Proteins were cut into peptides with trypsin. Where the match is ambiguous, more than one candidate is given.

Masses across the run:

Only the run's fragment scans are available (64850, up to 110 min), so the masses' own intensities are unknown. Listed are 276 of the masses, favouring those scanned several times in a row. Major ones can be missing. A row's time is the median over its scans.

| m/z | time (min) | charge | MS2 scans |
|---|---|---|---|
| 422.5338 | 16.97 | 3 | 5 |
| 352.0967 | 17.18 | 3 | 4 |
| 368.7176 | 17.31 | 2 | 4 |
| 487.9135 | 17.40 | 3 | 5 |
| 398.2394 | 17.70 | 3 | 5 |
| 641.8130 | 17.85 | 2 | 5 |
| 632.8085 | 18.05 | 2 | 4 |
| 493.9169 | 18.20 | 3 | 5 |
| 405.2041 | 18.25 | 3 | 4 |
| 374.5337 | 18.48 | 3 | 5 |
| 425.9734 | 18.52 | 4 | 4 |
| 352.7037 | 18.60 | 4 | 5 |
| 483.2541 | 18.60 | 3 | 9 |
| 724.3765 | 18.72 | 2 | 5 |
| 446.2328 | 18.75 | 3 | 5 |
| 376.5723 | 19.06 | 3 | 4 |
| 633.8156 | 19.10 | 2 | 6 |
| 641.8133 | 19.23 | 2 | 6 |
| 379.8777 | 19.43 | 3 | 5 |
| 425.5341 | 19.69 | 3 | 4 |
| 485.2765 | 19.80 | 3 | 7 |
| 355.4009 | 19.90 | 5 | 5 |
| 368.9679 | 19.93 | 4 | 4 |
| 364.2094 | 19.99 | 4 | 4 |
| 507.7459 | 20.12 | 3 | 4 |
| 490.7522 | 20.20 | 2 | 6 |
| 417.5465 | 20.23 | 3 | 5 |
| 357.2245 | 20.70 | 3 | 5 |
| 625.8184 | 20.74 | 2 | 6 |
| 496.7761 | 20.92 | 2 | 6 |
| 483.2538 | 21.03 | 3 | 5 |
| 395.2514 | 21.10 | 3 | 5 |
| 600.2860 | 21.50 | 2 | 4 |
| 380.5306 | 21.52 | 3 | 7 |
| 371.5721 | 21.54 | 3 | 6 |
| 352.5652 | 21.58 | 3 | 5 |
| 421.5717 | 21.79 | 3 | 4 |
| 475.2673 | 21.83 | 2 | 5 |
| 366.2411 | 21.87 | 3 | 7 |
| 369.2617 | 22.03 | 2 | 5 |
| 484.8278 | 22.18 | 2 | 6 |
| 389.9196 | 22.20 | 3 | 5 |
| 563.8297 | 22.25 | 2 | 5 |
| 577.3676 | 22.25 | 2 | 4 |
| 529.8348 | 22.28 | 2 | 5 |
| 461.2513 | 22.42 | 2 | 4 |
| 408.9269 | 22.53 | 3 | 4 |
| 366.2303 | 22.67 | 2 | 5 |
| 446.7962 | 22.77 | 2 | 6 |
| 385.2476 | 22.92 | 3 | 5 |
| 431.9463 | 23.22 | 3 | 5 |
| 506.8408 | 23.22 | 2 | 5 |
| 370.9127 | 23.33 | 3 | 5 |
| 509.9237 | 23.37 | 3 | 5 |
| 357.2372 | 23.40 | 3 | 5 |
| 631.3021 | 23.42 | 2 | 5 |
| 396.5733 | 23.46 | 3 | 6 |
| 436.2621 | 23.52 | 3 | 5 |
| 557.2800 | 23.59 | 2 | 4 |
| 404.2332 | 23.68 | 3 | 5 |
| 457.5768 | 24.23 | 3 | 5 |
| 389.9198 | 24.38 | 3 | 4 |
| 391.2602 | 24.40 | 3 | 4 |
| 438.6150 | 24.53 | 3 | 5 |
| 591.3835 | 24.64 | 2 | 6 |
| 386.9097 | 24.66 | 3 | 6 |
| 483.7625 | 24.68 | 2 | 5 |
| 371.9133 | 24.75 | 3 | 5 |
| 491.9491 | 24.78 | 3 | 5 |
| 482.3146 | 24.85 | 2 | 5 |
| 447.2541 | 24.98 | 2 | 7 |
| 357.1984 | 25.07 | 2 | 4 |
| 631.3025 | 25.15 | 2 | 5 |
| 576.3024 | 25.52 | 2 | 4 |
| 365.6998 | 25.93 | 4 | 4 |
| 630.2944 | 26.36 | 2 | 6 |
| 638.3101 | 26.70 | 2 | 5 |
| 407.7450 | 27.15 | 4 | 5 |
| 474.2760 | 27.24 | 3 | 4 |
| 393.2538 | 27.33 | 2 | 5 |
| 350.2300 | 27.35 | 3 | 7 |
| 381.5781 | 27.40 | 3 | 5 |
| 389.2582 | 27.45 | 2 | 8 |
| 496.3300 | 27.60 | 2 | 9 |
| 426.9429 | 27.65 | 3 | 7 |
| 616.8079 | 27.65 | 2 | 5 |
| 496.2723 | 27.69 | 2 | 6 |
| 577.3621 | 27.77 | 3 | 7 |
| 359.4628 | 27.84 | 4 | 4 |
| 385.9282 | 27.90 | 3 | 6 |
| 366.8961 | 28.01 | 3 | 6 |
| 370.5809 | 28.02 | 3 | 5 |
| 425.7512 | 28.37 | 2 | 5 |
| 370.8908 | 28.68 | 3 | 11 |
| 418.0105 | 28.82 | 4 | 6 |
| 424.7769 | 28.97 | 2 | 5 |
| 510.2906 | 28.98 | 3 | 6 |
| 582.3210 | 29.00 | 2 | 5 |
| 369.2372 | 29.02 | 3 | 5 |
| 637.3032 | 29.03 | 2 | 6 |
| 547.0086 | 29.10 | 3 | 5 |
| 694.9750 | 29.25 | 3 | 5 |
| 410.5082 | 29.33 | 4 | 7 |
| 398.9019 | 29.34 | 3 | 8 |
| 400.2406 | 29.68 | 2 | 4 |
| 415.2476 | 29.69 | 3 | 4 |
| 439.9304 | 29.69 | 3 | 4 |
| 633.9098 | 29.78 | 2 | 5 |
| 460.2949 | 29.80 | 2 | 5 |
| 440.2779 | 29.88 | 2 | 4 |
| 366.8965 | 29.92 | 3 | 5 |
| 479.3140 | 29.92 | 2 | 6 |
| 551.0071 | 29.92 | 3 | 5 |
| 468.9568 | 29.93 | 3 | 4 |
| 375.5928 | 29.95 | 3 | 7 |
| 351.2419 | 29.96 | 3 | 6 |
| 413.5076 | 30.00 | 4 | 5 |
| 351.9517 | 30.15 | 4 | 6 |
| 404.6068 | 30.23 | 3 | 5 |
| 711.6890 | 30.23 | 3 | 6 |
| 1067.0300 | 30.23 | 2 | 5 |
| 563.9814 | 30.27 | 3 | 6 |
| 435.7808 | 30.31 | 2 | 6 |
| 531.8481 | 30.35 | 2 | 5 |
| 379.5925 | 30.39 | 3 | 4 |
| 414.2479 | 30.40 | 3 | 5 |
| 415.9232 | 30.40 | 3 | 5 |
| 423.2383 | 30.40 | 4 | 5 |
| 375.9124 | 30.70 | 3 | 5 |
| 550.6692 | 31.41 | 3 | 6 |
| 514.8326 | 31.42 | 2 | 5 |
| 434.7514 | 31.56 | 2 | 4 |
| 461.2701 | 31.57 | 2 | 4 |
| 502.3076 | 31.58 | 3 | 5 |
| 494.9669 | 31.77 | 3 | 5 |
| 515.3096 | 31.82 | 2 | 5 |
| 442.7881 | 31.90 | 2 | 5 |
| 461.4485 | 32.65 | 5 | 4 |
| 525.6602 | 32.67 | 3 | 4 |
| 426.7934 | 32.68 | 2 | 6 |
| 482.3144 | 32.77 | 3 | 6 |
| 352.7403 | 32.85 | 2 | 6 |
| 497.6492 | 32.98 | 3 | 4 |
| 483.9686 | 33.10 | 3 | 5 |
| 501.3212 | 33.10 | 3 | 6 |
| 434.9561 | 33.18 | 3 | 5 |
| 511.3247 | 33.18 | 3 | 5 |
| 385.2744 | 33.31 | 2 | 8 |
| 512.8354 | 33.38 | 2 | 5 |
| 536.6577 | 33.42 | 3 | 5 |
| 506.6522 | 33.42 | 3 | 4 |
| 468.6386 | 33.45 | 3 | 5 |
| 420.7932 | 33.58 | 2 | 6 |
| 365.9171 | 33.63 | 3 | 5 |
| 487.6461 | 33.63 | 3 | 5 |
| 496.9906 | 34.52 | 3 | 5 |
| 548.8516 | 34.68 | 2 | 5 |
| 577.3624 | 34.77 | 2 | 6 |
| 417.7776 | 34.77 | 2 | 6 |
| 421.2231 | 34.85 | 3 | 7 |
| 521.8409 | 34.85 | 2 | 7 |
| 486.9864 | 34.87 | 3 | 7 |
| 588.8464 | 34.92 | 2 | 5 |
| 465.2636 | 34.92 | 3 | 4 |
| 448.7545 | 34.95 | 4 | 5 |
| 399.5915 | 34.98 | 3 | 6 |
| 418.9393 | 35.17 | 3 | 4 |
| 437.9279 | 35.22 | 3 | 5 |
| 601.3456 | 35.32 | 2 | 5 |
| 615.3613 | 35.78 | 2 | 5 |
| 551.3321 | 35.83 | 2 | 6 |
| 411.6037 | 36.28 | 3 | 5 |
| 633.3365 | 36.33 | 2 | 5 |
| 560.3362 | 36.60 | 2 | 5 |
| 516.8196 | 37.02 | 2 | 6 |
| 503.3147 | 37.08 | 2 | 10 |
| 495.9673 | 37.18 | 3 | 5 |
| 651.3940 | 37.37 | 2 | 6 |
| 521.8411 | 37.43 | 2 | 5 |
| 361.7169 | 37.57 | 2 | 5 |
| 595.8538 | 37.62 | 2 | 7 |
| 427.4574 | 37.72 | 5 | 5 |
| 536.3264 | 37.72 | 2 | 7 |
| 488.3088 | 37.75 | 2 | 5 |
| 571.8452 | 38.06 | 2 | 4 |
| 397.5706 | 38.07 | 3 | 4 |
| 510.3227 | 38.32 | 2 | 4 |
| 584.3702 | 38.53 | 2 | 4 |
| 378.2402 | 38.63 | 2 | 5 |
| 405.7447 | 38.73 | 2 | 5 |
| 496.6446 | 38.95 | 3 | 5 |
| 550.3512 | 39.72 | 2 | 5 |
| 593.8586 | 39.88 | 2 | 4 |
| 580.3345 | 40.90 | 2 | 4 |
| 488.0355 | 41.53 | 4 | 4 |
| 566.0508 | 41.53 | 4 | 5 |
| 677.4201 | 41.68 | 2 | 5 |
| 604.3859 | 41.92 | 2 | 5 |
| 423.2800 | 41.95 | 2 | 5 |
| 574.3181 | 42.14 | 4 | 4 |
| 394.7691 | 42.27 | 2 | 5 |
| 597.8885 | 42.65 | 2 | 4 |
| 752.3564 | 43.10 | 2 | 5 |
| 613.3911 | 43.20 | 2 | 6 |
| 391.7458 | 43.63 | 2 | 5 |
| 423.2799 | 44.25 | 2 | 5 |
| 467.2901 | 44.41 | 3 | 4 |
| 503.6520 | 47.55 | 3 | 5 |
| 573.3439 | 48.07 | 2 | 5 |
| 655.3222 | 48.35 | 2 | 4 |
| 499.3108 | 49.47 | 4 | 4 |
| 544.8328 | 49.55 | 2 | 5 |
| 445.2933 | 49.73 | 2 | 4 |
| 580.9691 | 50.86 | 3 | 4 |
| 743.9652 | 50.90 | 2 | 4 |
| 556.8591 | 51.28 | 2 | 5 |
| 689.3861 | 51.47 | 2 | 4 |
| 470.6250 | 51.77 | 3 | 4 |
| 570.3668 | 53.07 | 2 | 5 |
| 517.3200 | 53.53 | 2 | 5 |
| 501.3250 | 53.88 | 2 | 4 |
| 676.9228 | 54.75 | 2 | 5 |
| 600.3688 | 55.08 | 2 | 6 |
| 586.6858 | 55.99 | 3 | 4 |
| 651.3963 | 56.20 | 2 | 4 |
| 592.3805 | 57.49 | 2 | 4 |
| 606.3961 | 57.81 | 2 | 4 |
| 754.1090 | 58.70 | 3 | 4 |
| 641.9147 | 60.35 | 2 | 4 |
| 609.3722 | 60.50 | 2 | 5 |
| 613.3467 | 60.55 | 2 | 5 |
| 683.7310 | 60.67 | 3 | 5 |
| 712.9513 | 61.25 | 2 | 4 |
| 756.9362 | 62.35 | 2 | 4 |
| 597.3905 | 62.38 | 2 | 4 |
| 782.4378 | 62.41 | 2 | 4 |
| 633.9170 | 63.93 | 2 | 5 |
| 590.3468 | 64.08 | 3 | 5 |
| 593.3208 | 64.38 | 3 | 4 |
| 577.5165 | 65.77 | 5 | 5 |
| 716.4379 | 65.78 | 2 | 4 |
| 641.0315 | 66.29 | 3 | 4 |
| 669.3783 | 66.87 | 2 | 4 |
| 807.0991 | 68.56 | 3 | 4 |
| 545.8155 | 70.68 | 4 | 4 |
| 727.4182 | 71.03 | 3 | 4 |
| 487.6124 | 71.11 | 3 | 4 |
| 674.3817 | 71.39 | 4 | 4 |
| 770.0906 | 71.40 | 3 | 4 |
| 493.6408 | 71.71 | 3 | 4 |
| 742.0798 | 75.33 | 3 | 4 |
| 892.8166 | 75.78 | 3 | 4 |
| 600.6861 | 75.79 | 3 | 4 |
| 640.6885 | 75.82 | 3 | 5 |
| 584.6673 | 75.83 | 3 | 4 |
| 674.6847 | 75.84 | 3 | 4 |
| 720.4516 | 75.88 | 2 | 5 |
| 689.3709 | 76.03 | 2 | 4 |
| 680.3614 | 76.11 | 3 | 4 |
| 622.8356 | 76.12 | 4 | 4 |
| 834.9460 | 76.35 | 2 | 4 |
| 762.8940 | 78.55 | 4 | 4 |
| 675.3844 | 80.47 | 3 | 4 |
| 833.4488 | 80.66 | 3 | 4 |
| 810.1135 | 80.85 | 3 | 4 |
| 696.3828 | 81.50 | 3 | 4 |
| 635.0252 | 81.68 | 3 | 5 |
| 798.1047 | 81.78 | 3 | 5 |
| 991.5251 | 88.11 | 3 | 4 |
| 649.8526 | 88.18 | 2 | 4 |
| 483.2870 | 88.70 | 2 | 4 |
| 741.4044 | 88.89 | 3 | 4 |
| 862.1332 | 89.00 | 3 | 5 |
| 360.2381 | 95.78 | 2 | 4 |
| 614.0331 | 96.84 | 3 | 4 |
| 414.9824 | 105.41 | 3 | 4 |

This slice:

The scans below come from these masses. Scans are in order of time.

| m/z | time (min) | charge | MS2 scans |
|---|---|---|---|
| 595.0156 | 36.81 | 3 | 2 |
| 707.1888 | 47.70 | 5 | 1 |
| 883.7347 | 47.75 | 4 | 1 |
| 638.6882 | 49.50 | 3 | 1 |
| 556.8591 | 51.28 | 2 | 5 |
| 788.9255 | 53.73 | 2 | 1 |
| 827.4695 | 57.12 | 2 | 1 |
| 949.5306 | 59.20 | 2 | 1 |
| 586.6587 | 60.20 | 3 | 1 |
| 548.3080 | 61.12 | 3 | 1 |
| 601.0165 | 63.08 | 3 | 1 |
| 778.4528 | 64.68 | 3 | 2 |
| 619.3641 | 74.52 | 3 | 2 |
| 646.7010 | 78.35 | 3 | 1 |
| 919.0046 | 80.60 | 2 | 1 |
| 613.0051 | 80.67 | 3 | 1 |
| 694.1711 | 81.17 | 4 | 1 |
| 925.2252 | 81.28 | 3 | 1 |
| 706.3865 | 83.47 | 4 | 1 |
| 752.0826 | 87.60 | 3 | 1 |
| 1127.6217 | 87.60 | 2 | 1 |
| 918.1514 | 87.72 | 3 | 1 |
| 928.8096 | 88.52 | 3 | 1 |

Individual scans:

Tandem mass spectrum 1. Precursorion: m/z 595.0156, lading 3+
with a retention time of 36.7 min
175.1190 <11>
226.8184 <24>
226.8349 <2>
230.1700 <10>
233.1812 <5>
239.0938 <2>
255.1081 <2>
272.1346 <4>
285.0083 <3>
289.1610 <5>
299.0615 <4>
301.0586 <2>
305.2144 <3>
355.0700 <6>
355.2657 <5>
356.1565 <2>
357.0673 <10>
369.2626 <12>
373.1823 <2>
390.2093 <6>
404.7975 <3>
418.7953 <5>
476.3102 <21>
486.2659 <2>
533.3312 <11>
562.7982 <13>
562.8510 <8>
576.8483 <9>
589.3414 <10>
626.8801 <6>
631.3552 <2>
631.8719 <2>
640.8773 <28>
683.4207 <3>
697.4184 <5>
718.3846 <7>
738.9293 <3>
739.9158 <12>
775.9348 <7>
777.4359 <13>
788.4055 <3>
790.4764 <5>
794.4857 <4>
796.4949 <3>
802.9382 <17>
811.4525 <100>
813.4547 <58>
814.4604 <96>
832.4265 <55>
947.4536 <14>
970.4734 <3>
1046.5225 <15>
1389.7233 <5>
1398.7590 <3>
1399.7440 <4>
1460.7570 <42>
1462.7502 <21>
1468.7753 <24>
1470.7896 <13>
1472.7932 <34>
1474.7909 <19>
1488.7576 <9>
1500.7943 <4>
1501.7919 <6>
Fragment ions: {"175.12": "y1", "272.13": "y2-NH3", "289.16": "y2", "305.21": "cleaved tag", "369.26": "b1++", "373.18": "y3-NH3", "390.21": "y3", "418.80": "b2++", "476.31": "b3++", "486.27": "y4-NH3", "533.33": "b4++", "576.85": "b5++", "589.34": "precursor-NH3+++", "631.36": "y5", "631.87": "b6-H2O++", "640.88": "b6++", "697.42": "b7++", "718.38": "y6", "832.43": "y7", "947.45": "y8", "1046.52": "y9"}
Top hit: [+304.2071]-K[+304.2071]VDNSQITNR (high)

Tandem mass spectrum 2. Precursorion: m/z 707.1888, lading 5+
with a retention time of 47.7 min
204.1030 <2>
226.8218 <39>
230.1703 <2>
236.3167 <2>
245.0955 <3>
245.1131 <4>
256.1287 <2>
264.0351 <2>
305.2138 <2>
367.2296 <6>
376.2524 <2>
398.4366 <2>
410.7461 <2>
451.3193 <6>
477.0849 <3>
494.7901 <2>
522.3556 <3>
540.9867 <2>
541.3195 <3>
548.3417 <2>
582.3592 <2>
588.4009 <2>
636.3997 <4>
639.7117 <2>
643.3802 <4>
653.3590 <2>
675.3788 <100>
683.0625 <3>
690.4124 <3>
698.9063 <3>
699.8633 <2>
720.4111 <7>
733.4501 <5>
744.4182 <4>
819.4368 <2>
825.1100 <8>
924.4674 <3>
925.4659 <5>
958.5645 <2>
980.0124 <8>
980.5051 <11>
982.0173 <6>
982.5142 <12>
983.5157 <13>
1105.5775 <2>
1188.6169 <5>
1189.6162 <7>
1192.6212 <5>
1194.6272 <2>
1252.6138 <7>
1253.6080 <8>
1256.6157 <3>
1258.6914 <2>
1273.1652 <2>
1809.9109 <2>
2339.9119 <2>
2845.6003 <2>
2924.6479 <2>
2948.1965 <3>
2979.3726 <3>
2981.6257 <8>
Fragment ions: {"305.21": "cleaved tag", "367.23": "y4++", "410.75": "y5++", "451.32": "y1", "494.79": "y7++", "522.36": "y2", "548.34": "b6+++", "636.40": "y3", "733.45": "y4", "825.11": "b14+++", "958.56": "b9++"}
Top hit: [+304.2071]-K[+304.2071]K[+304.2071]QDVMTGDNQAEDAPASPNAK[+304.2071] (fairly high)

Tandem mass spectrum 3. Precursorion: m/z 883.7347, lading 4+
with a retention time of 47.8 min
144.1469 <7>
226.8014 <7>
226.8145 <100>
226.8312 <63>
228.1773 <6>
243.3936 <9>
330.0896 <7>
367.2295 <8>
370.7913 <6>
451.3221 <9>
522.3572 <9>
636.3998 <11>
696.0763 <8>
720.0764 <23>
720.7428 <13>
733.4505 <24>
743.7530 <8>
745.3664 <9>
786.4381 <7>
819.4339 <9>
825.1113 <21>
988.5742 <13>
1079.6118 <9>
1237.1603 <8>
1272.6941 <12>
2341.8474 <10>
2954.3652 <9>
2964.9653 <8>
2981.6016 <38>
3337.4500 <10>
Same neutral mass as scan 2, in a different charge state and at about the same time. Shared peaks include that scan's b14+++, y1, y2, y3, y4 and y4++.
Fragment ions: {"367.23": "y4++", "451.32": "y1", "522.36": "y2", "636.40": "y3", "720.08": "b11+++", "733.45": "y4", "743.75": "b12+++", "825.11": "b14+++", "988.57": "y7", "1079.61": "b11++", "1237.16": "b14++", "1272.69": "b15++"}
Top hit: [+304.2071]-K[+304.2071]K[+304.2071]QDVMTGDNQAEDAPASPNAK[+304.2071] (fairly high)

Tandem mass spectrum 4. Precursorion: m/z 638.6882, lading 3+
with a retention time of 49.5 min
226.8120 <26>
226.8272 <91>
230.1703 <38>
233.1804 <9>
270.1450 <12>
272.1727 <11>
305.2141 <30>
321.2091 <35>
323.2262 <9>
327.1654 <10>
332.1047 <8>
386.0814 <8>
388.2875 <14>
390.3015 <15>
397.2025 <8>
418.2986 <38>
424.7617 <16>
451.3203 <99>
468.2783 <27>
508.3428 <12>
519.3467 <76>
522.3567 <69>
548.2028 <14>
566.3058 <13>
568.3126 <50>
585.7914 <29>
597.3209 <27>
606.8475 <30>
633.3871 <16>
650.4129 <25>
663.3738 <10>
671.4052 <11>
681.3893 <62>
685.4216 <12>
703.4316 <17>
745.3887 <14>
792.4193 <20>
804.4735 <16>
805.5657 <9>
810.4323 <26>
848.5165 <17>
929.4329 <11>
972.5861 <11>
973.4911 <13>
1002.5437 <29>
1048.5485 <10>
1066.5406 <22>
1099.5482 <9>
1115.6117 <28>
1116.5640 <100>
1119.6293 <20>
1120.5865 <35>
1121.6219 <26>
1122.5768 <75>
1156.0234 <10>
Fragment ions: {"305.21": "cleaved tag", "327.17": "PTQ internal", "390.30": "a1", "418.30": "b1", "424.76": "y5++", "451.32": "y1", "519.35": "b2", "522.36": "y2", "548.20": "PSTM[+15.9949]D internal", "633.39": "y3-NH3", "650.41": "y3", "685.42": "b4-H2O", "703.43": "b4", "804.47": "b5", "848.52": "y5", "1002.54": "b7-CH4SO", "1066.54": "b7"}
Top hit: [+304.2071]-ITPSTM[+15.9949]DPTQAK[+304.2071] (high)

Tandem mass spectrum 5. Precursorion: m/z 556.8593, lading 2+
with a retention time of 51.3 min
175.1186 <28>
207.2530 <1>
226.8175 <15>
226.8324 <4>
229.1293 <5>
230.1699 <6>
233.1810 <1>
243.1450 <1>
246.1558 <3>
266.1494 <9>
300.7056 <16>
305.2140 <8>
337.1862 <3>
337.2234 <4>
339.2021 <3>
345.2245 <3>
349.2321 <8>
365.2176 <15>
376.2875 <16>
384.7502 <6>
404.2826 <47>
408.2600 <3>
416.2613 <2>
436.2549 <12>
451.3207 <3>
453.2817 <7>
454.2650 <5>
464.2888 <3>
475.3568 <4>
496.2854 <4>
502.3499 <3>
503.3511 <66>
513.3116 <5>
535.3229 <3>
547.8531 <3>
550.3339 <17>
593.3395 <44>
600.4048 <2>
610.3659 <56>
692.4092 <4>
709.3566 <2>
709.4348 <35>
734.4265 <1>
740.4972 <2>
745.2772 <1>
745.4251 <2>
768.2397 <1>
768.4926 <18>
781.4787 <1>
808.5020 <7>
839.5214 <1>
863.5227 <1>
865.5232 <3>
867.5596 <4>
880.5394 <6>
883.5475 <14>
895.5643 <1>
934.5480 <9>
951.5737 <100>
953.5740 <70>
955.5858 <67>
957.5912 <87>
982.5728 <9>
Fragment ions: {"175.12": "y1", "229.13": "y2-NH3", "246.16": "y2", "266.15": "PPA internal", "305.21": "cleaved tag", "339.20": "PAVA internal", "345.22": "y3", "365.22": "VPPA internal", "376.29": "a1", "404.28": "b1", "416.26": "y4", "436.25": "PPAVA internal", "475.36": "a2", "496.29": "y5-NH3", "503.35": "b2", "513.31": "y5", "547.85": "precursor-H2O++", "593.34": "y6-NH3", "600.40": "b3", "610.37": "y6", "692.41": "y7-NH3", "709.43": "y7", "740.50": "a5", "768.49": "b5", "867.56": "b6"}
Top hit: [+304.2071]-VVPPAVAR (high)

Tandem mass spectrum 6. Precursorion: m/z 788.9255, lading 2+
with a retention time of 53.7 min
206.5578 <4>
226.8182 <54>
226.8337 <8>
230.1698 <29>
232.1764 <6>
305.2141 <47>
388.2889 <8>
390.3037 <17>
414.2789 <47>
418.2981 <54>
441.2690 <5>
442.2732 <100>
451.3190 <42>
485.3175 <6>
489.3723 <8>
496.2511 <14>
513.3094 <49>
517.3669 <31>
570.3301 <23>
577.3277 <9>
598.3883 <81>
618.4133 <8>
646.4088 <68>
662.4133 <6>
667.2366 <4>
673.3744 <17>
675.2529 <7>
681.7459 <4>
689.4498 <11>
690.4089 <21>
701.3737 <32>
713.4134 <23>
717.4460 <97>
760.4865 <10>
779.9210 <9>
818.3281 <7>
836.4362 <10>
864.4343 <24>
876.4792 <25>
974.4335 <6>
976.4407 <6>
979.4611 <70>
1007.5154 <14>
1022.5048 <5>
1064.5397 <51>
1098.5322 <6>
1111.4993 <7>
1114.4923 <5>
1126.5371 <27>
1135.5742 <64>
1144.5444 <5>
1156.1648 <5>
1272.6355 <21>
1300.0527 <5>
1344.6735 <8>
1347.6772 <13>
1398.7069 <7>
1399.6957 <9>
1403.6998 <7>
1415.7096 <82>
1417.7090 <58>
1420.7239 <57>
Fragment ions: {"305.21": "cleaved tag", "414.28": "a1", "442.27": "b1", "451.32": "y1", "485.32": "a2", "513.31": "b2", "570.33": "b3", "598.39": "y2", "673.37": "a4", "701.37": "b4", "713.41": "y3", "779.92": "precursor-H2O++", "836.44": "a5", "864.43": "b5", "876.48": "y4", "979.46": "b6", "1007.52": "y5", "1064.54": "y6", "1098.53": "a7", "1126.54": "b7", "1135.57": "y7"}
Top hit: [+304.2071]-HAGMYDFK[+304.2071] (high)

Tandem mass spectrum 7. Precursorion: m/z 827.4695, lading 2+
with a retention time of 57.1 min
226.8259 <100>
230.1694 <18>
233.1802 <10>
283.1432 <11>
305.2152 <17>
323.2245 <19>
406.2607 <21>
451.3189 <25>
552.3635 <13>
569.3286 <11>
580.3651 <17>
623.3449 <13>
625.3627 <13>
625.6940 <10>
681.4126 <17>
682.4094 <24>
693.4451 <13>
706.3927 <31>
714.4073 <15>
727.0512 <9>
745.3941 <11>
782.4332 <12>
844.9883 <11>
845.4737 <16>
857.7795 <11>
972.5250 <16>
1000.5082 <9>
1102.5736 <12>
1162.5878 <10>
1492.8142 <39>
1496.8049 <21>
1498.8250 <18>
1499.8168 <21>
Fragment ions: {"305.22": "cleaved tag", "406.26": "b1", "451.32": "y1", "552.36": "y2", "569.33": "b2", "681.41": "y3", "682.41": "b3", "845.47": "b4", "972.53": "y5", "1102.57": "b6"}
Top hit: [+304.2071]-TYLYQETK[+304.2071] (high)

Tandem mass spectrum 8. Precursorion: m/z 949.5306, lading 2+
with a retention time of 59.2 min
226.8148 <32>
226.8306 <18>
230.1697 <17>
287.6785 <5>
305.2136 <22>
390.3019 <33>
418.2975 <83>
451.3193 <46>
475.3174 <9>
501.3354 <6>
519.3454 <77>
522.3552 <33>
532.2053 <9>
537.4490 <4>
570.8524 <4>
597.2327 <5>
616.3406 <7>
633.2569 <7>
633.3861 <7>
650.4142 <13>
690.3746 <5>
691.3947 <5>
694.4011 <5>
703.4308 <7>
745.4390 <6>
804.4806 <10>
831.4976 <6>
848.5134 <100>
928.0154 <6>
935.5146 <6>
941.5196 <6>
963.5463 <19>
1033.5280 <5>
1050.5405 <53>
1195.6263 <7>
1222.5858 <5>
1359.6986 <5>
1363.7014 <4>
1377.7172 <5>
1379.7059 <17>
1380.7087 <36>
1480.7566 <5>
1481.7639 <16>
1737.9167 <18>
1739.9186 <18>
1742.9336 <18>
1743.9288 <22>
Relative to scan 4, the neutral mass is about 16.00 Da lighter. Recurring here: that scan's b1, b2, b4, b5, y1, y2, y3 and y5. Shifted by that mass: that scan's b7 to 1050.54.
Fragment ions: {"305.21": "cleaved tag", "390.30": "a1", "418.30": "b1", "451.32": "y1", "501.34": "b2-H2O", "519.35": "b2", "522.36": "y2", "532.21": "PSTMD internal", "633.39": "y3-NH3", "650.41": "y3", "703.43": "b4", "804.48": "b5", "831.50": "y5-NH3", "848.51": "y5", "935.51": "b6", "963.55": "y6", "1050.54": "b7", "1195.63": "y8", "1379.71": "y10", "1480.76": "y11"}
Top hit: [+304.2071]-ITPSTMDPTQAK[+304.2071] (high)

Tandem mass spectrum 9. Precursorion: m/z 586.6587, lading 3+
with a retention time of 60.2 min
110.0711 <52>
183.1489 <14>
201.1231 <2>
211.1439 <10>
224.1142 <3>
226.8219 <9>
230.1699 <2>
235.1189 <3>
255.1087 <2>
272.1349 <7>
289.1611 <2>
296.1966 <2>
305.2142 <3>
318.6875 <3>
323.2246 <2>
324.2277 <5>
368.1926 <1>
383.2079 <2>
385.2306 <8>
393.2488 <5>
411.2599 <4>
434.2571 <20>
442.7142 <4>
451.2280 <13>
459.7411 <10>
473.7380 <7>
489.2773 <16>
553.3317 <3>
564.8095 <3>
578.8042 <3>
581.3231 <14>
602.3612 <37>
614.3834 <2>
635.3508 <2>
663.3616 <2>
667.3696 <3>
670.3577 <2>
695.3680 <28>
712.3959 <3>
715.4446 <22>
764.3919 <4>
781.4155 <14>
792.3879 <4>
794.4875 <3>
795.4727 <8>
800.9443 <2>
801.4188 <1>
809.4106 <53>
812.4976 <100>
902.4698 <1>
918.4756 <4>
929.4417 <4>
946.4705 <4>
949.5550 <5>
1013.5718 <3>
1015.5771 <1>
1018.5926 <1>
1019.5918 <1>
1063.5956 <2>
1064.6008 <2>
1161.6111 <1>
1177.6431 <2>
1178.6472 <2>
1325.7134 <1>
Fragment ions: {"110.07": "immonium H", "183.15": "PI-CO internal", "201.12": "LS internal", "211.14": "PI internal", "235.12": "HP internal", "272.13": "y2-NH3", "289.16": "y2", "305.21": "cleaved tag", "324.23": "PIL internal", "411.26": "PILS internal", "434.26": "b1", "473.74": "b5++", "489.28": "y4", "553.33": "a2", "578.80": "b7++", "581.32": "b2", "602.36": "y5", "635.35": "b8++", "667.37": "a3", "670.36": "b9-NH3++", "695.37": "b3", "715.44": "y6", "781.42": "a4", "792.39": "b4-NH3", "794.49": "y7-H2O", "795.47": "y7-NH3", "809.41": "b4", "812.50": "y7", "918.48": "a5", "929.44": "b5-NH3", "946.47": "b5", "949.56": "y8", "1063.60": "y9", "1064.60": "y9 isotope", "1177.64": "y10", "1178.65": "y10 isotope"}
Top hit: [+304.2071]-EFNNHPILSLNR (high)

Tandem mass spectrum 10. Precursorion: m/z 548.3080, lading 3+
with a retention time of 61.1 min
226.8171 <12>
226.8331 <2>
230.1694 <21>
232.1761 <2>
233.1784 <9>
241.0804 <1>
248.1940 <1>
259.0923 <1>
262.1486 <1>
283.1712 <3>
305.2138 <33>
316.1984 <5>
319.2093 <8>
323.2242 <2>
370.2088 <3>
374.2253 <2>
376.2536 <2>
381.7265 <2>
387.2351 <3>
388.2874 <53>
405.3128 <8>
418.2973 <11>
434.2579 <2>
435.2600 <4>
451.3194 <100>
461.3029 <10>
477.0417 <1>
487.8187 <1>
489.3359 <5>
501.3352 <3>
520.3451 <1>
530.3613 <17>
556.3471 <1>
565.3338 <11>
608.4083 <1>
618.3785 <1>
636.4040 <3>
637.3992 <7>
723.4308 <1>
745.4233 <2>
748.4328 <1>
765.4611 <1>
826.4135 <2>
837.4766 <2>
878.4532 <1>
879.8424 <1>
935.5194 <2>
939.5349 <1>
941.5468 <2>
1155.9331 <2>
Fragment ions: {"305.21": "cleaved tag", "319.21": "y2++", "418.30": "b1", "451.32": "y1", "501.34": "b2-CH4SO", "565.33": "b2", "637.40": "y2", "748.43": "y3-NH3", "765.46": "y3", "878.45": "b5"}
Top hit: [+304.2071]-LM[+15.9949]PSEQWK[+304.2071] (high)

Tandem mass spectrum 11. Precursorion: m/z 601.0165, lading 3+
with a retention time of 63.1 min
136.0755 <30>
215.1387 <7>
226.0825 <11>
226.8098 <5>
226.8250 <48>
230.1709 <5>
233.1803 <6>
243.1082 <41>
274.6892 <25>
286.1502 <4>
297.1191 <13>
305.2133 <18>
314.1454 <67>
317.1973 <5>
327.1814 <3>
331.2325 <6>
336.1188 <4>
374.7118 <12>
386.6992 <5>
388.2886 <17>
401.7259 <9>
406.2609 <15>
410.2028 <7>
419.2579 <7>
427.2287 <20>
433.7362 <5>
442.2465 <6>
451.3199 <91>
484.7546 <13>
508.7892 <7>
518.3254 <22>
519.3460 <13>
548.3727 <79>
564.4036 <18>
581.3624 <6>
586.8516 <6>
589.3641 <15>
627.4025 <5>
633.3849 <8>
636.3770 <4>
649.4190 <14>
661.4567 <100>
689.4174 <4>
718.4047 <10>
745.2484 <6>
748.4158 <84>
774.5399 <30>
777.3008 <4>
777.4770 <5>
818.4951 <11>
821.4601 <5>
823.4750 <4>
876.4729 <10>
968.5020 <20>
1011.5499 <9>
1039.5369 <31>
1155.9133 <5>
Fragment ions: {"136.08": "immonium Y", "274.69": "y2++", "305.21": "cleaved tag", "336.12": "DYG internal", "406.26": "b1", "451.32": "y1", "519.35": "b2", "548.37": "y2", "633.38": "b3", "649.42": "y3", "748.42": "b4", "968.50": "b6", "1039.54": "b7"}
Top hit: [+304.2071]-TINDYGALTPK[+304.2071] (high)

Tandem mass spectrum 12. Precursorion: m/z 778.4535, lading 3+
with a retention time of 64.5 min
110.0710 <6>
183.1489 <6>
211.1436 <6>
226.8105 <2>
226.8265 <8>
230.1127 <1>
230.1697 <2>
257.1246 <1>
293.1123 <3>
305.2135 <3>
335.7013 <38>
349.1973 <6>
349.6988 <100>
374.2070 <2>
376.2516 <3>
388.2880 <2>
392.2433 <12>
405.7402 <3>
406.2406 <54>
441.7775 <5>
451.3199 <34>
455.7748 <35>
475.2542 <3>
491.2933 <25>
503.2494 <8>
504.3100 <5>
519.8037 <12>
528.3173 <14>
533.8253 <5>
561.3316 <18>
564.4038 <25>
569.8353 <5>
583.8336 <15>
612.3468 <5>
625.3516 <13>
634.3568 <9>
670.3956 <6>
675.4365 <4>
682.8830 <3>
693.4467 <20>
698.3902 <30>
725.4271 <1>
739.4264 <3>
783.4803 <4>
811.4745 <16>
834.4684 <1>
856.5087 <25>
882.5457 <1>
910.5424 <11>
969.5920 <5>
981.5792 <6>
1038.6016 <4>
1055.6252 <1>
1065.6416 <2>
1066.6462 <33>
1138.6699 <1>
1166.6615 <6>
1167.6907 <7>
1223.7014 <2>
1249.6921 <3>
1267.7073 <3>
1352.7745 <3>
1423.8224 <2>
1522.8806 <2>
Fragment ions: {"110.07": "immonium H", "183.15": "PL-CO internal", "211.14": "PL internal", "230.11": "QT internal", "257.12": "AGQ internal", "293.11": "YE internal", "305.21": "cleaved tag", "349.70": "b4++", "374.21": "PLY internal", "376.25": "b1", "406.24": "b5++", "451.32": "y1", "455.77": "b6++", "475.25": "TPLY internal", "491.29": "b7++", "503.25": "PLYE internal", "504.31": "b2", "519.80": "b8++", "533.83": "y6++", "561.33": "b3", "564.40": "y2", "583.83": "b9++", "625.35": "b10-H2O++", "634.36": "b10++", "670.40": "a4", "675.44": "y3-H2O", "682.88": "b11++", "693.45": "y3", "698.39": "b4", "739.43": "b12++", "783.48": "a5", "811.47": "b5", "856.51": "y4", "882.55": "a6", "910.54": "b6", "969.59": "y5", "981.58": "b7", "1038.60": "b8", "1066.65": "y6", "1138.67": "a9", "1166.66": "b9", "1167.69": "y7", "1249.69": "b10-H2O", "1267.71": "b10", "1352.77": "y9", "1423.82": "y10", "1522.88": "y11"}
Top hit: [+304.2071]-AQGHIVAGQTPLYEIK[+304.2071] (high)

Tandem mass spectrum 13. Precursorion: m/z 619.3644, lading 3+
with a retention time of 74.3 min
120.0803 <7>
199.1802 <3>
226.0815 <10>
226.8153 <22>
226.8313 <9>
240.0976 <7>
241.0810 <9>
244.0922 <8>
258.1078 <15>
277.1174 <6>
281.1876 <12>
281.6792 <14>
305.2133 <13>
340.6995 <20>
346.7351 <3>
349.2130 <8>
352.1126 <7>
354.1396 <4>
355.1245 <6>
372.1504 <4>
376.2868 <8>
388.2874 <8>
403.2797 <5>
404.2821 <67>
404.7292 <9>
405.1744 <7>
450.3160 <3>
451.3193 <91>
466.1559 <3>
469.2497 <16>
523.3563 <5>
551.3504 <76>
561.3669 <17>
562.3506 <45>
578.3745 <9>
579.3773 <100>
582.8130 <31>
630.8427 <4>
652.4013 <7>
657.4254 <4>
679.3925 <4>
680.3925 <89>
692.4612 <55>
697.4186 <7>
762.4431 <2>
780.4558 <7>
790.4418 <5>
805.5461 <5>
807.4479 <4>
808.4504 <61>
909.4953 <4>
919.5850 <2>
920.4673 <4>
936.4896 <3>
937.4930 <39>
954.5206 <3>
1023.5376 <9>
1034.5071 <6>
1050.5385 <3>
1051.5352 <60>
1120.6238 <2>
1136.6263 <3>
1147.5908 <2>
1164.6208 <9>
Fragment ions: {"120.08": "immonium F", "226.08": "EN-H2O internal", "240.10": "EQ-H2O internal", "244.09": "EN internal", "258.11": "EQ internal", "277.12": "FE internal", "281.68": "y2-NH3++", "305.21": "cleaved tag", "346.74": "y3++", "354.14": "QEN-H2O internal", "372.15": "QEN internal", "376.29": "a1", "403.28": "y4++", "404.28": "b1", "405.17": "FEQ internal", "451.32": "y1", "523.36": "a2", "551.35": "b2", "561.37": "y2-H2O", "562.35": "y2-NH3", "579.38": "y2", "652.40": "a3", "680.39": "b3", "692.46": "y3", "780.46": "a4", "790.44": "b4-H2O", "805.55": "y4", "808.45": "b4", "909.50": "a5", "919.59": "y5", "920.47": "b5-NH3", "937.49": "b5", "1023.54": "a6", "1034.51": "b6-NH3", "1051.54": "b6", "1136.63": "a7", "1147.59": "b7-NH3", "1164.62": "b7"}
Top hit: [+304.2071]-VFEQENLLQK[+304.2071] (high)

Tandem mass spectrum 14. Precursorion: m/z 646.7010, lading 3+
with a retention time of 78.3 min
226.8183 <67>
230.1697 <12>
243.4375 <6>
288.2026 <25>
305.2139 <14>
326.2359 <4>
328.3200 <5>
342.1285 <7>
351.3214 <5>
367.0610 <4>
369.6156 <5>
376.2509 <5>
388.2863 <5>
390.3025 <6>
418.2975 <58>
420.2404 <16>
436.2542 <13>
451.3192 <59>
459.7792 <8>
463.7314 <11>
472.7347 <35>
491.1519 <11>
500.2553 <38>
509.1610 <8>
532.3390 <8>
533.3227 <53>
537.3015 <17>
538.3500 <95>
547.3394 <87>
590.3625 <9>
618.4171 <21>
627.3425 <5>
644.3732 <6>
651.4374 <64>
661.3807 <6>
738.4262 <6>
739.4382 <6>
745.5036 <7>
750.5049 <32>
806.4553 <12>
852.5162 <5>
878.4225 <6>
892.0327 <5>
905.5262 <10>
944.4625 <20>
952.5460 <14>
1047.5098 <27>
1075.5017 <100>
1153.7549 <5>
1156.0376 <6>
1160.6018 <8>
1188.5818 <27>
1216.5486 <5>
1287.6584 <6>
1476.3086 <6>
Fragment ions: {"305.21": "cleaved tag", "390.30": "a1", "418.30": "b1", "451.32": "y1", "538.35": "y2", "547.34": "b2", "651.44": "y3", "661.38": "b3", "750.50": "y4", "944.46": "b6", "1047.51": "a7", "1075.50": "b7", "1188.58": "b8", "1287.66": "b9"}
Top hit: [+304.2071]-IENEN[-17.0265]GMIVLSK[+304.2071] (medium)

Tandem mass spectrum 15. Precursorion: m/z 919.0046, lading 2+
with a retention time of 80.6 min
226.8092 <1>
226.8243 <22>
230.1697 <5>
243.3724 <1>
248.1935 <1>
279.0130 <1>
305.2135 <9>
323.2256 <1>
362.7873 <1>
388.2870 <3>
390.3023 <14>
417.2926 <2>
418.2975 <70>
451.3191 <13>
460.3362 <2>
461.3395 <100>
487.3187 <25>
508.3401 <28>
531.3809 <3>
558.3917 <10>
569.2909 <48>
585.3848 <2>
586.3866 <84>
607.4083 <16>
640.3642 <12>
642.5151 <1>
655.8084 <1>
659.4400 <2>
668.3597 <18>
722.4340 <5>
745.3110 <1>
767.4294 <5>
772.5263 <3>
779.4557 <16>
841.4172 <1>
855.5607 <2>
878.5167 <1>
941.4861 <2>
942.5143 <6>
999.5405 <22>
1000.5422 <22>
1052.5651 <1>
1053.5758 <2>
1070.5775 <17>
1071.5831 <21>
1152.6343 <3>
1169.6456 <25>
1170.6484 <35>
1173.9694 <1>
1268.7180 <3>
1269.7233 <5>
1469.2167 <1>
Fragment ions: {"305.21": "cleaved tag", "390.30": "a1", "418.30": "b1", "451.32": "y1", "508.34": "y2", "569.29": "b2", "607.41": "y3", "640.36": "a3", "668.36": "b3", "722.43": "y4", "767.43": "b4", "779.46": "y5", "942.51": "y6", "999.54": "y7", "1000.54": "y7 isotope", "1052.57": "y8-H2O", "1053.58": "y8-H2O isotope", "1070.58": "y8", "1071.58": "y8 isotope", "1169.65": "y9", "1170.65": "y9 isotope", "1268.72": "y10"}
Top hit: [+304.2071]-IC[+47.9847]VVAGYGDVGK[+304.2071] (fairly high)

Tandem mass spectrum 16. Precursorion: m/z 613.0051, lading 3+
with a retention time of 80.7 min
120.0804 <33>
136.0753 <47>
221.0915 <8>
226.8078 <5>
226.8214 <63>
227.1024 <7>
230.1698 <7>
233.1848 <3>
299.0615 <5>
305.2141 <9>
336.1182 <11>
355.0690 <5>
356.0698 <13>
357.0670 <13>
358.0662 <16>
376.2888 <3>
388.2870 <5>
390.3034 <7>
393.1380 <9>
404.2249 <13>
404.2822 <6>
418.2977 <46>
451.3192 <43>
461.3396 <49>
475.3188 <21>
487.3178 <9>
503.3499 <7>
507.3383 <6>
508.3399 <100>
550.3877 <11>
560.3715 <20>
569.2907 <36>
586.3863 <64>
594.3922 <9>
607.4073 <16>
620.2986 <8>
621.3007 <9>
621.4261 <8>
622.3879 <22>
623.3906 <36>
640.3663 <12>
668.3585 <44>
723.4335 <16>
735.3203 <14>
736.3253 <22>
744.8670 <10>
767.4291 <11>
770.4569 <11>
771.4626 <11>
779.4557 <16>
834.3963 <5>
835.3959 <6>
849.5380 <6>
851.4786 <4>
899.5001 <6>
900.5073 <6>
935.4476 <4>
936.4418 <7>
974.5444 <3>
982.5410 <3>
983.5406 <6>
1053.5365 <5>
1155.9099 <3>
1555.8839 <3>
The same neutral mass as scan 15, at another charge and at about the same time. Recurring here: that scan's b1, b2, b3, b4, y1, y2, y3 and y5.
Fragment ions: {"136.08": "immonium Y", "305.21": "cleaved tag", "336.12": "YGD internal", "390.30": "a1", "393.14": "GYGD internal", "418.30": "b1", "451.32": "y1", "508.34": "y2", "569.29": "b2", "607.41": "y3", "640.37": "a3", "668.36": "b3", "767.43": "b4", "779.46": "y5"}
Top hit: [+304.2071]-IC[+47.9847]VVAGYGDVGK[+304.2071] (fairly high)

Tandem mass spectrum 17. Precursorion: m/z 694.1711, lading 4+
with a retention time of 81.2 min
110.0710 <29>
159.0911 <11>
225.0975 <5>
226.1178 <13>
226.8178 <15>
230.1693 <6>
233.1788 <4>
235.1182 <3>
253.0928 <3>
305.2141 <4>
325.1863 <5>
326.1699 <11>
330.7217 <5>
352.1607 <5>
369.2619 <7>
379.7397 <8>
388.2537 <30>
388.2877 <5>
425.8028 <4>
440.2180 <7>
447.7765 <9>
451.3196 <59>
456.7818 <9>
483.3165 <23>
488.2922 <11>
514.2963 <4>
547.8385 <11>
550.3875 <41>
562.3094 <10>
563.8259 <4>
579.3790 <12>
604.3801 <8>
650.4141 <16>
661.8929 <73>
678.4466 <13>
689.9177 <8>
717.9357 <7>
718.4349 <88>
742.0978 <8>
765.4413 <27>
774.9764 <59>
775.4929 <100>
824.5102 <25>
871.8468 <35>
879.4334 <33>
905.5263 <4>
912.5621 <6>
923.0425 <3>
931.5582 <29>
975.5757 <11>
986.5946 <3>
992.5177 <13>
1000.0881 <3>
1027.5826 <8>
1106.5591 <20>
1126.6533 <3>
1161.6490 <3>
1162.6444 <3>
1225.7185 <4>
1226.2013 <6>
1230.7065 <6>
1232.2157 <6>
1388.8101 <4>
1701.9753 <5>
Fragment ions: {"110.07": "immonium H", "225.10": "DH-CO internal", "226.12": "PQ internal", "235.12": "HP internal", "253.09": "DH internal", "305.21": "cleaved tag", "325.19": "PQV internal", "352.16": "VDH internal", "369.26": "b1++", "379.74": "y4-NH3++", "388.25": "y4++", "425.80": "b2++", "451.32": "y1", "456.78": "y5++", "483.32": "b3++", "514.30": "y6++", "547.84": "b4++", "550.39": "y2", "563.83": "y7++", "604.38": "b5++", "661.89": "b6++", "678.45": "y3", "689.92": "precursor-NH3++++", "717.94": "y10-NH3++", "718.43": "b7++", "742.10": "b14+++", "774.98": "b8++", "775.49": "y4", "824.51": "b9++", "912.56": "y5", "923.04": "b11-NH3++", "931.56": "b11++", "1000.09": "b12++", "1027.58": "y6", "1126.65": "y7", "1225.72": "y8"}
Top hit: [+304.2071]-K[+304.2071]LDELDLIVVDHPQVK[+304.2071] (high)
Likely also present: [+304.2071]-QEMWINPLDAQK[+304.2071] (3+), giving y2 579.38, y3 650.41, y4 765.44, b4 879.43, y6 975.58, b5 992.52, b6 1106.56

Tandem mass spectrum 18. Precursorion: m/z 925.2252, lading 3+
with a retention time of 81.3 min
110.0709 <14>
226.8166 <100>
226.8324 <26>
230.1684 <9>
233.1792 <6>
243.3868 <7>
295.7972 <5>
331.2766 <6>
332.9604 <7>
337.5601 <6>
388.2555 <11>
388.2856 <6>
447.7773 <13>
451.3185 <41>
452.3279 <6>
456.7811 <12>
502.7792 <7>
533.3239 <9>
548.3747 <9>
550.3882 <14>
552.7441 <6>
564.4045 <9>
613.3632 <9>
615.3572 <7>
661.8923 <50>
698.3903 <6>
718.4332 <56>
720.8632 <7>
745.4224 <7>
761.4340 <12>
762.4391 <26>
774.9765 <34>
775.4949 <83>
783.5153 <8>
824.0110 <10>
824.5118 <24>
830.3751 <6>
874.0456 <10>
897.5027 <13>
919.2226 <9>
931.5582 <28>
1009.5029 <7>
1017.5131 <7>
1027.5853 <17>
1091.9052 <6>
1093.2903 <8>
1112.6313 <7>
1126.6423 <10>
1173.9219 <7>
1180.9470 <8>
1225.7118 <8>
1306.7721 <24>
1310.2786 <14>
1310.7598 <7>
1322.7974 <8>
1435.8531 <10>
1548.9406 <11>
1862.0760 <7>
The same neutral mass as scan 17, in a different charge state and at about the same time. The peaks in common include that scan's y1, y2, y4, y4++, y5++, y6, y7 and y8.
Fragment ions: {"110.07": "immonium H", "388.26": "y4++", "451.32": "y1", "456.78": "y5++", "550.39": "y2", "613.36": "y8++", "661.89": "b6++", "718.43": "b7++", "774.98": "b8++", "775.49": "y4", "824.51": "b9++", "874.05": "b10++", "919.22": "precursor-H2O+++", "931.56": "b11++", "1027.59": "y6", "1112.63": "b14++", "1126.64": "y7", "1225.71": "y8", "1322.80": "b6", "1435.85": "b7", "1548.94": "b8", "1862.08": "b11"}
Top hit: [+304.2071]-K[+304.2071]LDELDLIVVDHPQVK[+304.2071] (high)

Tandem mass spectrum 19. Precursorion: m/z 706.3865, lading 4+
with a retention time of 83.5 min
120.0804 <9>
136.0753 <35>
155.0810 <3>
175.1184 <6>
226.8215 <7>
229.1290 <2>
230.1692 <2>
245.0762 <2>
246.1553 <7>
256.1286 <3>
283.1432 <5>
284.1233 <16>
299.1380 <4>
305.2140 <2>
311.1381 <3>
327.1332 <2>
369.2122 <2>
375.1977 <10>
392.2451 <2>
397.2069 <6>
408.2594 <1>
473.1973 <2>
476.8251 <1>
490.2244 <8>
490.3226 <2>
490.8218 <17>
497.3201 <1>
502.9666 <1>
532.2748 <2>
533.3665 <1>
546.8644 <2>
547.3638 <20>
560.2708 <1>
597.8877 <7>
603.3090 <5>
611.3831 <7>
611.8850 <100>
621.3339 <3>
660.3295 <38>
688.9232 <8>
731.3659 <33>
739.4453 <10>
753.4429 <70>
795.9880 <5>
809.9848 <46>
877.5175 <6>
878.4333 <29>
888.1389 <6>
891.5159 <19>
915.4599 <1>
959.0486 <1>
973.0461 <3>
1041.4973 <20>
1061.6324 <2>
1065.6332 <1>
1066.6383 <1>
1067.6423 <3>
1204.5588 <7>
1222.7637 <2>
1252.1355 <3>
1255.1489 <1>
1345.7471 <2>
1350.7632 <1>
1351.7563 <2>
Fragment ions: {"120.08": "immonium F", "136.08": "immonium Y", "155.08": "PG internal", "175.12": "y1", "229.13": "y2-NH3", "245.08": "DE internal", "246.16": "y2", "283.14": "YF-CO internal", "284.12": "EPG internal", "299.14": "YY-CO internal", "305.21": "cleaved tag", "311.14": "YF internal", "327.13": "YY internal", "375.20": "y3", "392.25": "b1", "397.21": "LEPG internal", "473.20": "y4-NH3", "490.22": "y4", "490.82": "b4++", "547.36": "b5++", "560.27": "PGELY internal", "603.31": "y5", "611.89": "b6++", "660.33": "y6", "688.92": "b8++", "731.37": "y7", "753.44": "b9++", "809.98": "b10++", "878.43": "y8", "891.52": "b11++", "973.05": "b12++", "1041.50": "y9", "1204.56": "y10", "1222.76": "b6"}
Top hit: [+304.2071]-SVGK[+304.2071]LEPGELYYFAGIDEAR (high)

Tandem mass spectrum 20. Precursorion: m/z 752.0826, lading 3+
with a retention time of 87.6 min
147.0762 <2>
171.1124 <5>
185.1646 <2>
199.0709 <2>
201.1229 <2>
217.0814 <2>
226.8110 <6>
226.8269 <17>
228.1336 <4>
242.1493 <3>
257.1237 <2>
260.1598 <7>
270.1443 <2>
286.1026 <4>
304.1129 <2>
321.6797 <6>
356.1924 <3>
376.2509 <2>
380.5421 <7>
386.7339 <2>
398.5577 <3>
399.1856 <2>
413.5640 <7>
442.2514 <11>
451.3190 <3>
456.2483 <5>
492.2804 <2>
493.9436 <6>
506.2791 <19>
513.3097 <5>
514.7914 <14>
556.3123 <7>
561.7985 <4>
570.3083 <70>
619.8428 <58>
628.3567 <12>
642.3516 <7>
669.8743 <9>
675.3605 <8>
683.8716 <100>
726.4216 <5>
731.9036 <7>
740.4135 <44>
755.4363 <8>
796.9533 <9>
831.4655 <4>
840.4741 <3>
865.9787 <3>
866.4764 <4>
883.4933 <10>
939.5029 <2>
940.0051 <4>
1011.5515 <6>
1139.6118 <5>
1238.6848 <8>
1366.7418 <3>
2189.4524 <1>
Fragment ions: {"147.08": "y2", "171.11": "LG internal", "199.07": "SE-H2O internal", "201.12": "LS internal", "217.08": "SE internal", "228.13": "QV internal", "242.15": "y3-H2O", "257.12": "QQ internal", "260.16": "y3", "286.10": "SSE-H2O internal", "304.11": "SSE internal", "321.68": "b3++", "356.19": "QQV internal", "376.25": "b1", "442.25": "b5++", "506.28": "b6++", "513.31": "b2", "561.80": "b7-NH3++", "570.31": "b7++", "619.84": "b8++", "642.35": "b3", "675.36": "b9-NH3++", "683.87": "b9++", "731.90": "b10-NH3++", "740.41": "b10++", "755.44": "b4", "796.95": "b11++", "831.47": "b12-H2O++", "840.47": "b12++", "883.49": "b5", "939.50": "b14-H2O++", "940.01": "y17++", "1011.55": "b6", "1139.61": "b7", "1238.68": "b8", "1366.74": "b9"}
Top hit: [+304.2071]-AHELQQQVQILSSEVLGA (high)

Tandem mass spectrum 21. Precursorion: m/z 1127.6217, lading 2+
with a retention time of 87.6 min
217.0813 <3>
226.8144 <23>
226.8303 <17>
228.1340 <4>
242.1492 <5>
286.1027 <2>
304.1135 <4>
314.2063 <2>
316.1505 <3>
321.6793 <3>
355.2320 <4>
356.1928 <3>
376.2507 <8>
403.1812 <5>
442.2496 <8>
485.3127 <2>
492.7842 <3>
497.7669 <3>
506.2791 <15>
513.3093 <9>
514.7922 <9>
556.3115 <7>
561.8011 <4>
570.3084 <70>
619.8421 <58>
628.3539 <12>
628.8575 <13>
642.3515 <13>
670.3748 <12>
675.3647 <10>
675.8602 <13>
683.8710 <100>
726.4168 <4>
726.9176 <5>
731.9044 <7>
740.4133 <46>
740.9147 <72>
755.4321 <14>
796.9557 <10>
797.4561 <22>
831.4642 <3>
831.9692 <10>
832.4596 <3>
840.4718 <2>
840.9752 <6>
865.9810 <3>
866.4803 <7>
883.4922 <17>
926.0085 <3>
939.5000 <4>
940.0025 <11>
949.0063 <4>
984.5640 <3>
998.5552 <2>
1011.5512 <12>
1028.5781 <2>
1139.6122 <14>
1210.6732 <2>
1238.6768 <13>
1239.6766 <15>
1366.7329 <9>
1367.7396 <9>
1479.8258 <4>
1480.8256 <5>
Same neutral mass as scan 20, in a different charge state and at about the same time. Recurring here: that scan's b7, b8, b9, b9++, b10++, b11++, b12++ and y17++.
Fragment ions: {"217.08": "SE internal", "228.13": "QV internal", "242.15": "y3-H2O", "286.10": "SSE-H2O internal", "304.11": "SSE internal", "314.21": "ILS internal", "316.15": "SEV internal", "355.23": "QIL internal", "356.19": "QQV internal", "376.25": "b1", "403.18": "SSEV internal", "485.31": "a2", "513.31": "b2", "642.35": "b3", "675.36": "b9-NH3++", "675.86": "b9-NH3++ isotope", "683.87": "b9++", "731.90": "b10-NH3++", "740.41": "b10++", "740.91": "b10++ isotope", "755.43": "b4", "796.96": "b11++", "831.46": "b12-H2O++", "840.47": "b12++", "883.49": "b5", "939.50": "b14-H2O++", "940.00": "y17++", "998.56": "y10-H2O", "1011.55": "b6", "1139.61": "b7", "1238.68": "b8", "1239.68": "b8 isotope", "1366.73": "b9", "1367.74": "b9 isotope", "1479.83": "b10", "1480.83": "b10 isotope"}
Top hit: [+304.2071]-AHELQQQVQILSSEVLGA (high)

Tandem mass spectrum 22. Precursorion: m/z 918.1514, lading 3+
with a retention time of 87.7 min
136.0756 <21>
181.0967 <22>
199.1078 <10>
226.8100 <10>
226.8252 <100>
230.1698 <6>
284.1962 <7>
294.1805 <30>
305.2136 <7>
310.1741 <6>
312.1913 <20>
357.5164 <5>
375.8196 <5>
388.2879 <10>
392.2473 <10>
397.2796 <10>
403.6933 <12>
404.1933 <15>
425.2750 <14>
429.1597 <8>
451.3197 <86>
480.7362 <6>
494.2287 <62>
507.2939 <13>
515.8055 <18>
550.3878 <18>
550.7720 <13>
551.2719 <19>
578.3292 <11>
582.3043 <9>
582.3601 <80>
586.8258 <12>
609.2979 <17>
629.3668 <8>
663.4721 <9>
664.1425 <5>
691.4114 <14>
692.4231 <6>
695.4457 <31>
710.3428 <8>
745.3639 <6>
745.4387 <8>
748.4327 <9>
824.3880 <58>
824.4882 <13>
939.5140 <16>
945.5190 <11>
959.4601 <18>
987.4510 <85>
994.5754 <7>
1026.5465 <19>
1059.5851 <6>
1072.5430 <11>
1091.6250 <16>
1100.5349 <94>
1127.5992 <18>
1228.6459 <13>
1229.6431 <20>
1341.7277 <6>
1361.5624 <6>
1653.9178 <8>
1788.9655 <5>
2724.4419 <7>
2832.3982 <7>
Fragment ions: {"136.08": "immonium Y", "181.10": "PT-H2O internal", "199.11": "PT internal", "294.18": "LPT-H2O internal", "305.21": "cleaved tag", "312.19": "LPT internal", "392.25": "b1", "425.28": "LPTL internal", "451.32": "y1", "582.36": "y2", "609.30": "b3", "695.45": "y3", "710.34": "b4", "824.39": "b5", "824.49": "y4", "939.51": "y5", "959.46": "a6", "987.45": "b6", "1026.55": "y6", "1072.54": "a7", "1100.53": "b7", "1127.60": "y7", "1228.65": "y8", "1341.73": "y9"}
Top hit: [+304.2071]-SGC[+57.0215]TNYLPTLITTSDELMK[+304.2071] (high)

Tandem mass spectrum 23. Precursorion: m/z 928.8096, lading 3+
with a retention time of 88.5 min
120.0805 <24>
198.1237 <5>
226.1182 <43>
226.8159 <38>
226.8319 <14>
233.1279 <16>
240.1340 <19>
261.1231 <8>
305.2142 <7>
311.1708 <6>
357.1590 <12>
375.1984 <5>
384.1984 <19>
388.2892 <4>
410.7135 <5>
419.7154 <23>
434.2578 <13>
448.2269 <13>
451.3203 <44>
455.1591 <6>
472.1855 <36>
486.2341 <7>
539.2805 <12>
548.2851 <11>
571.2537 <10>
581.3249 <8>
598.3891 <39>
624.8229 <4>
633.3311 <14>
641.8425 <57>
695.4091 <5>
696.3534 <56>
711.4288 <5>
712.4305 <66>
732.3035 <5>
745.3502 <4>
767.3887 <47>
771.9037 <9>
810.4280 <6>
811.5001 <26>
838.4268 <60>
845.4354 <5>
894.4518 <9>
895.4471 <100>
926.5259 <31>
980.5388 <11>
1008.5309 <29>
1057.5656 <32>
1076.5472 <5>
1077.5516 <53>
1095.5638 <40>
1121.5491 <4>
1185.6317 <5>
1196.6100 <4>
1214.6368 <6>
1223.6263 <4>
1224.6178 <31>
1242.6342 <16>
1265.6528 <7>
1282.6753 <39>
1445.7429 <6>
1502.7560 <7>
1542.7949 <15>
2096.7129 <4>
Fragment ions: {"120.08": "immonium F", "198.12": "PQ-CO internal", "226.12": "PQ internal", "233.13": "PY-CO internal", "261.12": "PY internal", "305.21": "cleaved tag", "357.16": "PQM internal", "434.26": "b1", "451.32": "y1", "472.19": "PQMD internal", "486.23": "PYPQ internal", "571.25": "PQMDV internal", "581.32": "b2", "598.39": "y2", "633.33": "y8-NH3++", "641.84": "y8++", "695.41": "y3-NH3", "696.35": "b3", "712.43": "y3", "732.30": "PYPQMD internal", "767.39": "b4", "771.90": "y10++", "810.43": "a5", "811.50": "y4", "838.43": "b5", "845.44": "y11++", "895.45": "b6", "926.53": "y5", "980.54": "a7", "1008.53": "b7", "1057.57": "y6", "1077.55": "b8-H2O", "1095.56": "b8", "1185.63": "y7", "1214.64": "a9", "1224.62": "b9-H2O", "1242.63": "b9", "1265.65": "y8-NH3", "1282.68": "y8", "1445.74": "y9", "1502.76": "b11", "1542.79": "y10"}
Top hit: [+304.2071]-EFDAAGISFPYPQMDVNFK[+304.2071] (high)

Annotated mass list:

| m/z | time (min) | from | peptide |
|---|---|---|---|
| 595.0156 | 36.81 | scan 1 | [+304.2071]-K[+304.2071]VDNSQITNR |
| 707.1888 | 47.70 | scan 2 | [+304.2071]-K[+304.2071]K[+304.2071]QDVMTGDNQAEDAPASPNAK[+304.2071] |
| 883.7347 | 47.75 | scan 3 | [+304.2071]-K[+304.2071]K[+304.2071]QDVMTGDNQAEDAPASPNAK[+304.2071] |
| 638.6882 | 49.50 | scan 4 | [+304.2071]-ITPSTM[+15.9949]DPTQAK[+304.2071] |
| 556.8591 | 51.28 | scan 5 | [+304.2071]-VVPPAVAR |
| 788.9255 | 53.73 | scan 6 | [+304.2071]-HAGMYDFK[+304.2071] |
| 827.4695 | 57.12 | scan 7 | [+304.2071]-TYLYQETK[+304.2071] |
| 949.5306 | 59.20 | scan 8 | [+304.2071]-ITPSTMDPTQAK[+304.2071] |
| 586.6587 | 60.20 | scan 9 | [+304.2071]-EFNNHPILSLNR |
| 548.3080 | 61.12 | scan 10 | [+304.2071]-LM[+15.9949]PSEQWK[+304.2071] |
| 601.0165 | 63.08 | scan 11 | [+304.2071]-TINDYGALTPK[+304.2071] |
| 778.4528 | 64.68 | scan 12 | [+304.2071]-AQGHIVAGQTPLYEIK[+304.2071] |
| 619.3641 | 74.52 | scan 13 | [+304.2071]-VFEQENLLQK[+304.2071] |
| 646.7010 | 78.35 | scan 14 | [+304.2071]-IENEN[-17.0265]GMIVLSK[+304.2071] (uncertain) |
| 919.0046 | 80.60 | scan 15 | [+304.2071]-IC[+47.9847]VVAGYGDVGK[+304.2071] |
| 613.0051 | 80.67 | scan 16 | [+304.2071]-IC[+47.9847]VVAGYGDVGK[+304.2071] |
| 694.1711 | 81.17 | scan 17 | [+304.2071]-K[+304.2071]LDELDLIVVDHPQVK[+304.2071] |
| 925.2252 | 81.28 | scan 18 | [+304.2071]-K[+304.2071]LDELDLIVVDHPQVK[+304.2071] |
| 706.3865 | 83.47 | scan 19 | [+304.2071]-SVGK[+304.2071]LEPGELYYFAGIDEAR |
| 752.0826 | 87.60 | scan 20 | [+304.2071]-AHELQQQVQILSSEVLGA |
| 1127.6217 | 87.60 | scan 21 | [+304.2071]-AHELQQQVQILSSEVLGA |
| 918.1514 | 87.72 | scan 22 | [+304.2071]-SGC[+57.0215]TNYLPTLITTSDELMK[+304.2071] |
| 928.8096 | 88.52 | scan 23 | [+304.2071]-EFDAAGISFPYPQMDVNFK[+304.2071] |